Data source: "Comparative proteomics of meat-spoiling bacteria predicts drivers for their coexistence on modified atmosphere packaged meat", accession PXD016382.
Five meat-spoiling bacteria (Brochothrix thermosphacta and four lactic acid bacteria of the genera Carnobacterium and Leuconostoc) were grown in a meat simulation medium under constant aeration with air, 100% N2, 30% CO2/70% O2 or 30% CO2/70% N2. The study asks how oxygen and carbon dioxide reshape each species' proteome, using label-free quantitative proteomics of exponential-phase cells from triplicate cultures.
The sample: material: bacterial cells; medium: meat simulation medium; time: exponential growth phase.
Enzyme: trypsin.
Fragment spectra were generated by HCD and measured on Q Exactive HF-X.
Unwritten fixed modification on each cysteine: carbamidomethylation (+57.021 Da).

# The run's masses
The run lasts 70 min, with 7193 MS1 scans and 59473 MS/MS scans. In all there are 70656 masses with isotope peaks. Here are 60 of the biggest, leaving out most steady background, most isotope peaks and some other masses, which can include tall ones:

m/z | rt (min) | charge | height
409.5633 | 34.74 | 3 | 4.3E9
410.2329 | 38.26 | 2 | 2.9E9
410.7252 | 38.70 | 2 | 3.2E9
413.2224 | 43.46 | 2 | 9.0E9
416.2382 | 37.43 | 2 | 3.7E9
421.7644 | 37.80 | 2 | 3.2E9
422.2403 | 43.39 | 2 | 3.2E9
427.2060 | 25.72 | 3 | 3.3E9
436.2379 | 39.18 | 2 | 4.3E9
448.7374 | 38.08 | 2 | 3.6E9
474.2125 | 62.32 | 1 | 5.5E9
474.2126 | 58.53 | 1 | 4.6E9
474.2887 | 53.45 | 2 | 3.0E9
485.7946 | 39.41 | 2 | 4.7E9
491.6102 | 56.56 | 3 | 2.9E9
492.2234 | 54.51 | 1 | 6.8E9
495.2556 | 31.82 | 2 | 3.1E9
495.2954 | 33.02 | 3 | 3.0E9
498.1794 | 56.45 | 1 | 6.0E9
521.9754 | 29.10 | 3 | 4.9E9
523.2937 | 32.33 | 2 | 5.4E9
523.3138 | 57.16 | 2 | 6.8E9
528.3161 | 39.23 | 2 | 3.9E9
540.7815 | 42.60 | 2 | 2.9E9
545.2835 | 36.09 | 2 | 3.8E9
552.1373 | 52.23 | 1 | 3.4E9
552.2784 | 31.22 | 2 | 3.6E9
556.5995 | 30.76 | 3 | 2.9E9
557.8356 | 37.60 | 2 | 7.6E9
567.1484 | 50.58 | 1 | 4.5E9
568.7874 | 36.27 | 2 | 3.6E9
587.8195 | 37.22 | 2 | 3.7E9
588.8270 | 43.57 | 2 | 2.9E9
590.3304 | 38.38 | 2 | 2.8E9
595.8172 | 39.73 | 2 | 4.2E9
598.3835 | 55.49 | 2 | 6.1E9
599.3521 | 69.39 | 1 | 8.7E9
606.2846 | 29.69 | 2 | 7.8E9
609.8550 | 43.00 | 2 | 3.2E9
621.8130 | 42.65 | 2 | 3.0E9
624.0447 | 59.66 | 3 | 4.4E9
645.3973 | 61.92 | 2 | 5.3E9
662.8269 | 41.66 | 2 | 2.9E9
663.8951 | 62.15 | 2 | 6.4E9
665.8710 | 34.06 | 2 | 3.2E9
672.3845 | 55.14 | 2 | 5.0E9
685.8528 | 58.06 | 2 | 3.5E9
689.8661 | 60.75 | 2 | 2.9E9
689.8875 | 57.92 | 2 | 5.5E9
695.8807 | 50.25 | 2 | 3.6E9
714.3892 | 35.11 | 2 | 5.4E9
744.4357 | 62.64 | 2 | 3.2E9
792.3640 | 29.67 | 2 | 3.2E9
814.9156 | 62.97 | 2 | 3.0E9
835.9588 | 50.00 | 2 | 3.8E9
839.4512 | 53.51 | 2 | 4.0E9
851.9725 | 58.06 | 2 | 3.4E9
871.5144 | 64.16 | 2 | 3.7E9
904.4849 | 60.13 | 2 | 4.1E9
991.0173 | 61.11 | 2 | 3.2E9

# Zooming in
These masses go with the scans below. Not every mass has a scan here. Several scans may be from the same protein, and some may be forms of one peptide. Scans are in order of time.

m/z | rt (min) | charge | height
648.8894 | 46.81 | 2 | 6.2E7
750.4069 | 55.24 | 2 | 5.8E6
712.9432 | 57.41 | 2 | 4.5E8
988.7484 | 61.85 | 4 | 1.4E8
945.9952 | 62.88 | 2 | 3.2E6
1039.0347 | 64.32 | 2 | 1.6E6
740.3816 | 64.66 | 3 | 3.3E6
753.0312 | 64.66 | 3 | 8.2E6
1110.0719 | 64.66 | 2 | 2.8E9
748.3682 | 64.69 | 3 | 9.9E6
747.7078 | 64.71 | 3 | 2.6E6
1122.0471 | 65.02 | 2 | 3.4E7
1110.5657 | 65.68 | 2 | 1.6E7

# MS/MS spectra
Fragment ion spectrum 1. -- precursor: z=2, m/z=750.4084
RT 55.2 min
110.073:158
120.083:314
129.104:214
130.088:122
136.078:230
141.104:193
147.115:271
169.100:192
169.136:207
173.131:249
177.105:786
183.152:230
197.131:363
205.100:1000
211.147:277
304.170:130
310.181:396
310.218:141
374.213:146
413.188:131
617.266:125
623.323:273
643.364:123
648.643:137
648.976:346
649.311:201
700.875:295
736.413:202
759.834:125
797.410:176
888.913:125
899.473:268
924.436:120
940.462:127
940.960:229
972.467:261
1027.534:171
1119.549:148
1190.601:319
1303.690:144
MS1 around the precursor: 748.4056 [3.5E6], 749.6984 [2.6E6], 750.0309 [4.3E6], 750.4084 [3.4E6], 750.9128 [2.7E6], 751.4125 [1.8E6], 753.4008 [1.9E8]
Candidate: VPLYQYLGGFNTK (almost certain)
Interpreted peaks:
147.115 → y1
623.323 → y6
736.413 → y7
899.473 → y8
1027.534 → y9
1190.601 → y10
1303.690 → y11
700.875 → y12(2+)
197.131 → b2
310.218 → b3
129.104 → y1-18
130.088 → y1-17
169.136 → a2
374.213 → internal-PLY
120.083 → Imm-F
136.078 → Imm-Y

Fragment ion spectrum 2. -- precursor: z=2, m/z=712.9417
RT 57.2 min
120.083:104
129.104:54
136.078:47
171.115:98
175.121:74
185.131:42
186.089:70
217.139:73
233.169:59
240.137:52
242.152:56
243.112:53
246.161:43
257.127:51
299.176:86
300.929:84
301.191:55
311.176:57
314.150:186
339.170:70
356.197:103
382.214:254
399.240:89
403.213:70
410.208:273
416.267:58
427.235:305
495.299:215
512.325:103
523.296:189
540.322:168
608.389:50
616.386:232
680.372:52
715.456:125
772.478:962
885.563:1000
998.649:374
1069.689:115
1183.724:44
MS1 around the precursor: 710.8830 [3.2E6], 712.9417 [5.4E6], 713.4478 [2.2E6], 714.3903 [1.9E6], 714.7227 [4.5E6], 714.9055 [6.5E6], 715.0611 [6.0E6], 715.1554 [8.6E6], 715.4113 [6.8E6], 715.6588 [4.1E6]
Candidate: LGANAILGVSIAVAR (almost certain)
Interpreted peaks:
175.121 → y1
246.161 → y2
416.267 → y4
616.386 → y6
715.456 → y7
772.478 → y8
885.563 → y9
998.649 → y10
1069.689 → y11
1183.724 → y12
171.115 → b2
242.152 → b3
356.197 → b4
427.235 → b5
540.322 → b6
399.240 → y4-17
512.325 → y5-17
339.170 → b4-17
410.208 → b5-17
523.296 → b6-17
185.131 → internal-AI
186.089 → internal-AN
243.112 → internal-GAN
257.127 → internal-ANA
299.176 → internal-NAI
314.150 → internal-GANA

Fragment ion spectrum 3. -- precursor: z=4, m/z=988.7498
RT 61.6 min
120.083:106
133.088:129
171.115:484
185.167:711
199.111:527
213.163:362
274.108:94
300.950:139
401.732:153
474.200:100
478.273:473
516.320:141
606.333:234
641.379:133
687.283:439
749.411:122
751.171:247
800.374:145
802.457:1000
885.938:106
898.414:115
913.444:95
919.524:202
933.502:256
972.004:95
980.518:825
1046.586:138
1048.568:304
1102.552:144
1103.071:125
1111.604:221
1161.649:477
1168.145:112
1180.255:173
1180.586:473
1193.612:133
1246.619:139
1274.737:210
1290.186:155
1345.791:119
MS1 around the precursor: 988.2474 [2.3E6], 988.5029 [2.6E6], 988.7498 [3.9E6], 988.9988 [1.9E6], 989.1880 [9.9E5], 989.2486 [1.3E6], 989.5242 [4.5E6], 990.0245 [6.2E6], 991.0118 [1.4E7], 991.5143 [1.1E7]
Candidate: VLPTPMMNIINGGSHADNKVDFQEFM(ox)IMPVGAPSFK isolated at M+3 (about even) or VLPTPMMN(deam)IINGGSHADNKVDFQEFM(ox)IMPVGAPSFK isolated at M+2 (less likely) or VLPTPMMNIIN(deam)GGSHADNKVDFQEFM(ox)IMPVGAPSFK isolated at M+2 (less likely)
Deamidation and a 13C precursor both add about 1 Da.
Interpreted peaks for the leading candidate:
478.273 → y4
606.333 → y6
802.457 → y8
401.732 → y8(2+)
933.502 → y9
1046.586 → y10
1193.612 → y11
213.163 → b2
185.167 → a2
972.004 → precursor-64(4+)
120.083 → Imm-F

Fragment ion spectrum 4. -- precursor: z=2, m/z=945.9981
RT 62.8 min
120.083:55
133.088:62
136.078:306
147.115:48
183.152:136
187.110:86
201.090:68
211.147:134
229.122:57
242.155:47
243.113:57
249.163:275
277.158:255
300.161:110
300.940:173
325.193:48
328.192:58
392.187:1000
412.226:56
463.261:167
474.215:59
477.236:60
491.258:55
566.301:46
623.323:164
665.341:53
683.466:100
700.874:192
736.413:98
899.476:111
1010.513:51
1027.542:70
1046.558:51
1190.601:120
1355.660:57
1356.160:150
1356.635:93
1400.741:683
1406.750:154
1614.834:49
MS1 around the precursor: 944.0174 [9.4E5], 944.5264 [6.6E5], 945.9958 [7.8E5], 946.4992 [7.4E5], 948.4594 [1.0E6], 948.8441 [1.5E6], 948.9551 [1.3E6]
Compared with scan 1, the neutral mass is about 391.18 Da heavier. Recurring here: scan 1's y1, y6, y7, y8, y9, y10 and y12(2+).
Candidate: YLDVPLYQYLGGFNTK (almost certain)
Interpreted peaks:
147.115 → y1
566.301 → y5
623.323 → y6
736.413 → y7
899.476 → y8
1027.542 → y9
1190.601 → y10
1400.741 → y12
700.874 → y12(2+)
1614.834 → y14
277.158 → b2
392.187 → b3
491.258 → b4
1010.513 → y9-17
249.163 → a2
463.261 → a4
183.152 → internal-PL-28
211.147 → internal-PL
229.122 → internal-LD
328.192 → internal-LDV
665.341 → internal-PLYQY
120.083 → Imm-F
136.078 → Imm-Y

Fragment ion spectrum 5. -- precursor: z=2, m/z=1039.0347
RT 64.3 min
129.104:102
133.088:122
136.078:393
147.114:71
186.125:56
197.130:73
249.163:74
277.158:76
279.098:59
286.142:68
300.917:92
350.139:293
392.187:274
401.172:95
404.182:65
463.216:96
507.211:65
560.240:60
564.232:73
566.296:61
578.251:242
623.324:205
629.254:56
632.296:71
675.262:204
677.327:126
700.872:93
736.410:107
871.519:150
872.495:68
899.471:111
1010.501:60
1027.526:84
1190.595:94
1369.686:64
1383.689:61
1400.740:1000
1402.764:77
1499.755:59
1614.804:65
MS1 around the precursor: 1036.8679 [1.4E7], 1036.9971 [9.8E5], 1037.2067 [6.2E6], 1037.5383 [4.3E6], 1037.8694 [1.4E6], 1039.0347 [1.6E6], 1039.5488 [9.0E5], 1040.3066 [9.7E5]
Against scan 4, this peptide measures about 186.07 Da heavier. Recurring here: that scan's y6, y7, y8, y9, y10, y12, y12(2+) and y14. Moved by the same mass: that scan's b3 to 578.251 (b5 here), b4 to 677.327 (b6 here).
Candidate: ADYLDVPLYQYLGGFNTK (almost certain)
Interpreted peaks:
147.114 → y1
566.296 → y5
623.324 → y6
736.410 → y7
899.471 → y8
1027.526 → y9
1190.595 → y10
1400.740 → y12
700.872 → y12(2+)
1614.804 → y14
350.139 → b3
463.216 → b4
578.251 → b5
677.327 → b6
129.104 → y1-18
1010.501 → y9-17
1383.689 → y12-17
560.240 → b5-18
197.130 → internal-VP
249.163 → internal-YL-28
277.158 → internal-YL
279.098 → internal-DY
392.187 → internal-DYL
507.211 → internal-DYLD
136.078 → Imm-Y

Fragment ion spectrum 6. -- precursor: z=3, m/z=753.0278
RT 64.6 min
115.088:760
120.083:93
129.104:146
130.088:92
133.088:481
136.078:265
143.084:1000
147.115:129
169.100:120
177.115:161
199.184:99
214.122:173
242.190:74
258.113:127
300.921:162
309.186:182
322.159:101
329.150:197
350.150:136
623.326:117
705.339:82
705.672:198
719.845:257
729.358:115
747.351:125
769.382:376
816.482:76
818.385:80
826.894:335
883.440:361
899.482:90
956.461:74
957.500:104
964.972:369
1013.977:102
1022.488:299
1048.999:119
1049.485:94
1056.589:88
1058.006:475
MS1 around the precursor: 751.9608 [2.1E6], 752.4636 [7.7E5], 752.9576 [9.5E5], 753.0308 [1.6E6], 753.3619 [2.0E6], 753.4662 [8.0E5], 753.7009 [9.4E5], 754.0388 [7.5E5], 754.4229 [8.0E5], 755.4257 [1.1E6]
Candidate: unknown

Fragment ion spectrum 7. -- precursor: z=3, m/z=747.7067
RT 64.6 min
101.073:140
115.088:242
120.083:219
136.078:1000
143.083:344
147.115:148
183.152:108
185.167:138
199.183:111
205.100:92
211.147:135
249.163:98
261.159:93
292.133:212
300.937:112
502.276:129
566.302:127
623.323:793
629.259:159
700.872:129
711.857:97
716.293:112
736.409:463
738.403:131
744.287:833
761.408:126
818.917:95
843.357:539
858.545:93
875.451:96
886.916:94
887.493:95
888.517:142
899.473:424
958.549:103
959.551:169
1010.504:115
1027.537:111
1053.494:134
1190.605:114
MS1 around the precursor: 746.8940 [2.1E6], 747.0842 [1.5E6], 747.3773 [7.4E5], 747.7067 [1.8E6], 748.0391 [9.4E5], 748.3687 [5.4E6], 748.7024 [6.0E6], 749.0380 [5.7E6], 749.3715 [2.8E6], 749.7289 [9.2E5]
Compared with scan 5, this peptide measures about 164.04 Da heavier. Shared peaks include scan 5's y1, y5, y6, y7, y8, y9, y10 and y12(2+).
Candidate: AAADYLDVPLYQYLGGFNTK with a sodium ion in place of a proton (+21.982 Da) (unlocalised) (highly likely)
Interpreted peaks:
147.115 → y1
566.302 → y5
623.323 → y6
736.409 → y7
899.473 → y8
1027.537 → y9
1190.605 → y10
700.872 → y12(2+)
818.917 → y14(2+)
875.451 → y15(2+)
143.083 → b2
1010.504 → y9-17
115.088 → a2
183.152 → internal-PL-28
205.100 → internal-GF
211.147 → internal-PL
292.133 → internal-YQ
502.276 → internal-PLYQ
101.073 → Imm-Q
120.083 → Imm-F
136.078 → Imm-Y

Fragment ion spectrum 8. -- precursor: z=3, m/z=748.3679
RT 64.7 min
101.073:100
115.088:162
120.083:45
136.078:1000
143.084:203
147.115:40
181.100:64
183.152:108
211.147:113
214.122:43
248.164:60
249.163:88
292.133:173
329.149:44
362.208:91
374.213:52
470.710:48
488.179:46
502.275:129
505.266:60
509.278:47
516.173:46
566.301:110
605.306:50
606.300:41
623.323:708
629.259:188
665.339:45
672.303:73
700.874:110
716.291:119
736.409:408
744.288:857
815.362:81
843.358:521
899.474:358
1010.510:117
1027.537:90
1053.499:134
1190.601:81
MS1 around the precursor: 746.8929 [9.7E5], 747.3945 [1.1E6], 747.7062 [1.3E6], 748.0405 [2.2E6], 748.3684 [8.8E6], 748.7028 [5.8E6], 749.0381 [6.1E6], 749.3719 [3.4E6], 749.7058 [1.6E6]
Against scan 7, this peptide measures about 1.98 Da heavier. The peaks in common include that scan's y1, y5, y6, y7, y8, y9, y10 and y12(2+).
Candidate: AAADYLDVPLYQYLGGFNTK, carrying an aluminium ion in place of three protons (+23.958 Da) at an undetermined site (highly likely)
Interpreted peaks:
147.115 → y1
248.164 → y2
362.208 → y3
509.278 → y4
566.301 → y5
623.323 → y6
736.409 → y7
899.474 → y8
1027.537 → y9
1190.601 → y10
700.874 → y12(2+)
143.084 → b2
214.122 → b3
516.173 → b5
629.259 → b6
744.288 → b7
843.358 → b8
1053.499 → b10
605.306 → y6-18
606.300 → y6-17
1010.510 → y9-17
505.266 → y9-18(2+)
115.088 → a2
488.179 → a5
716.291 → a7
815.362 → a8
183.152 → internal-PL-28
211.147 → internal-PL
292.133 → internal-YQ
374.213 → internal-PLY
502.275 → internal-PLYQ
665.339 → internal-PLYQY
101.073 → Imm-Q
120.083 → Imm-F
136.078 → Imm-Y

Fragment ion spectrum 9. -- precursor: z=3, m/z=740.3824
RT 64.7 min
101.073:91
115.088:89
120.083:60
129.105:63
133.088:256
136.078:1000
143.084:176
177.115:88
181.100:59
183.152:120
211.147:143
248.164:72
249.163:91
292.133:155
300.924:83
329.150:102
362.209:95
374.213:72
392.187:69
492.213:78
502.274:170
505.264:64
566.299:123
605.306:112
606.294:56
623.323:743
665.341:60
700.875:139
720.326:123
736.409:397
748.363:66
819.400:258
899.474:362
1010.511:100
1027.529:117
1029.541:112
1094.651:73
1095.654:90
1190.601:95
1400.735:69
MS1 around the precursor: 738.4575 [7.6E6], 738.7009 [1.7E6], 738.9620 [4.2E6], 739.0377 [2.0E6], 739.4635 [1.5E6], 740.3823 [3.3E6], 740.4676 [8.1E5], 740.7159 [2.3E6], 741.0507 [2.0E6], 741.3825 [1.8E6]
Compared with scan 7, this peptide measures about 21.97 Da lighter. Recurring here: scan 7's b2, y5, y6, y7, y8, y9, y10 and y12(2+).
Candidate: AAADYLDVPLYQYLGGFNTK (almost certain)
Interpreted peaks:
248.164 → y2
362.209 → y3
566.299 → y5
623.323 → y6
736.409 → y7
899.474 → y8
1027.529 → y9
1190.601 → y10
1400.735 → y12
700.875 → y12(2+)
143.084 → b2
329.150 → b4
492.213 → b5
720.326 → b7
819.400 → b8
1029.541 → b10
129.105 → y1-18
605.306 → y6-18
606.294 → y6-17
1010.511 → y9-17
505.264 → y9-18(2+)
115.088 → a2
183.152 → internal-PL-28
211.147 → internal-PL
292.133 → internal-YQ
374.213 → internal-PLY
392.187 → internal-DYL
502.274 → internal-PLYQ
665.341 → internal-PLYQY
101.073 → Imm-Q
120.083 → Imm-F
136.078 → Imm-Y

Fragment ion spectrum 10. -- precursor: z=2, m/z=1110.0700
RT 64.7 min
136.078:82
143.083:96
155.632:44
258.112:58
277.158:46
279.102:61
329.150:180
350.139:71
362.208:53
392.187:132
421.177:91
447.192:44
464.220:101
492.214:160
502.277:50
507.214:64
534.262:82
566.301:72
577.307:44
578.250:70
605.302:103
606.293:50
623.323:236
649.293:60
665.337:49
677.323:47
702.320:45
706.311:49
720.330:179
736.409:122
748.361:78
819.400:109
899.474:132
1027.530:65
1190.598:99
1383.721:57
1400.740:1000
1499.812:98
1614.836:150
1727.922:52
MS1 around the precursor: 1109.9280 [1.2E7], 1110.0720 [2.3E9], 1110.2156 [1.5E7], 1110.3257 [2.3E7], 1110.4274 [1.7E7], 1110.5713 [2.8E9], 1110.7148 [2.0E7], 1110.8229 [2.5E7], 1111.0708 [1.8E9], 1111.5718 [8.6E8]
The same neutral mass as scan 9, in a different charge state and at about the same time. The peaks in common include scan 9's y3, y5, y6, y7, y8, y9, y10 and y12.
Candidate: AAADYLDVPLYQYLGGFNTK (almost certain)
Interpreted peaks:
362.208 → y3
566.301 → y5
623.323 → y6
736.409 → y7
899.474 → y8
1027.530 → y9
1190.598 → y10
1400.740 → y12
1499.812 → y13
1614.836 → y14
1727.922 → y15
143.083 → b2
329.150 → b4
492.214 → b5
605.302 → b6
720.330 → b7
819.400 → b8
606.293 → y6-17
1383.721 → y12-17
702.320 → b7-18
464.220 → a5
577.307 → a6
258.112 → internal-AAD
277.158 → internal-YL
279.102 → internal-DY
350.139 → internal-ADY
392.187 → internal-DYL
421.177 → internal-AADY
507.214 → internal-DYLD
665.337 → internal-PLYQY
136.078 → Imm-Y

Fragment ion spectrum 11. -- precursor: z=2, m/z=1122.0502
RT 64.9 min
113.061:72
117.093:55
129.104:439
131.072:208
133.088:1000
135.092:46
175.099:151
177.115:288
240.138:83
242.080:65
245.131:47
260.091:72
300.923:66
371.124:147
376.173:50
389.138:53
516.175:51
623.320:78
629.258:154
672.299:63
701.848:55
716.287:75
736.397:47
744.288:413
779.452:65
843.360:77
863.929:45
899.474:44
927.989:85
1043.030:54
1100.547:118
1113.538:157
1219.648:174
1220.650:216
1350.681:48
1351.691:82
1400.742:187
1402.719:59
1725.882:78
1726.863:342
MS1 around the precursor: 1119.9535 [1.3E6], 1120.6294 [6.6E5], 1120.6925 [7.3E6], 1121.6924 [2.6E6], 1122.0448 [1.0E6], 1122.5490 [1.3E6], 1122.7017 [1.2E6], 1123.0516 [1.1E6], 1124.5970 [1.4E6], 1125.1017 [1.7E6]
Candidate: AAADYLDVPLYQYLGGFNTK plus an aluminium ion in place of three protons (+23.958 Da), site not determined (about even)
Interpreted peaks:
623.320 → y6
899.474 → y8
1400.742 → y12
516.175 → b5
629.258 → b6
744.288 → b7
843.360 → b8
129.104 → y1-18
1113.538 → precursor-17(2+)

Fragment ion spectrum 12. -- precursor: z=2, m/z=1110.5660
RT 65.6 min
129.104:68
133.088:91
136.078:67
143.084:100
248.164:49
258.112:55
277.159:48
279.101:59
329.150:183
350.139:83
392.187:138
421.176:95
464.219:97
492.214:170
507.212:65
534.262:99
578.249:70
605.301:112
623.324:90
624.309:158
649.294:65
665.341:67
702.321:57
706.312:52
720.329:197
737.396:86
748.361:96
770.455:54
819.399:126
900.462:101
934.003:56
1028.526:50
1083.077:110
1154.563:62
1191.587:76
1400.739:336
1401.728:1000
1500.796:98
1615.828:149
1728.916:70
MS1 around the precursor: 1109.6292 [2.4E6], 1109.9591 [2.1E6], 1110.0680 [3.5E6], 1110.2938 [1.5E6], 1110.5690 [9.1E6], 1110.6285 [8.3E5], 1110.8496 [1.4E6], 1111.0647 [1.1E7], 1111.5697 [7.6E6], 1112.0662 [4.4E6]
Against scan 10, the neutral mass is about 0.99 Da heavier. Shared peaks include that scan's b2, b4, b5, b6, b7 and b8. Shifted by that mass: that scan's y6 to 624.309, y7 to 737.396, y8 to 900.462, y9 to 1028.526, y10 to 1191.587.
Candidate: AAADYLDVPLYQYLGGFN(deam)TK (highly likely)
Interpreted peaks:
248.164 → y2
624.309 → y6
737.396 → y7
900.462 → y8
1028.526 → y9
1191.587 → y10
1401.728 → y12
1500.796 → y13
1615.828 → y14
1728.916 → y15
143.084 → b2
329.150 → b4
492.214 → b5
605.301 → b6
720.329 → b7
819.399 → b8
129.104 → y1-18
702.321 → b7-18
464.219 → a5
258.112 → internal-AAD
277.159 → internal-YL
279.101 → internal-DY
350.139 → internal-ADY
392.187 → internal-DYL
421.176 → internal-AADY
665.341 → internal-PLYQY
136.078 → Imm-Y

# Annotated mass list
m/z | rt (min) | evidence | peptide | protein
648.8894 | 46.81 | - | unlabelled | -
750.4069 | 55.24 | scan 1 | VPLYQYLGGFNTK | eno
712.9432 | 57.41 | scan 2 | LGANAILGVSIAVAR | eno
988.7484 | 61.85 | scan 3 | VLPTPMMNIINGGSHADNKVDFQEFM(ox)IMPVGAPSFK isolated at M+3 (only a guess) | eno, if the peptide is right
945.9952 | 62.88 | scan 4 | YLDVPLYQYLGGFNTK | eno
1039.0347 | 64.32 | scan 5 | ADYLDVPLYQYLGGFNTK | eno
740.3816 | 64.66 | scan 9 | AAADYLDVPLYQYLGGFNTK | eno
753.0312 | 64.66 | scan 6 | unlabelled | -
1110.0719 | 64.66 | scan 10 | AAADYLDVPLYQYLGGFNTK | eno
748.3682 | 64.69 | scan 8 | AAADYLDVPLYQYLGGFNTK + an aluminium ion in place of three protons (+23.958 Da) (site open) | eno
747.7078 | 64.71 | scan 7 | AAADYLDVPLYQYLGGFNTK, carrying a sodium ion in place of a proton (+21.982 Da) at an undetermined site | eno
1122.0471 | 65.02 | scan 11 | AAADYLDVPLYQYLGGFNTK with an aluminium ion in place of three protons (+23.958 Da) (unlocalised) (only a guess) | eno, if the peptide is right
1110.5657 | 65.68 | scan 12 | AAADYLDVPLYQYLGGFN(deam)TK | eno

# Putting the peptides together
- Scans 1, 2, 4, 5, 7, 8, 9, 10 and 12: 5 peptides of Enolase (eno, A0A2R7ZY60). These scans cover residues 106-140 of its 431 residues. Scans 3 and 11 may belong here too.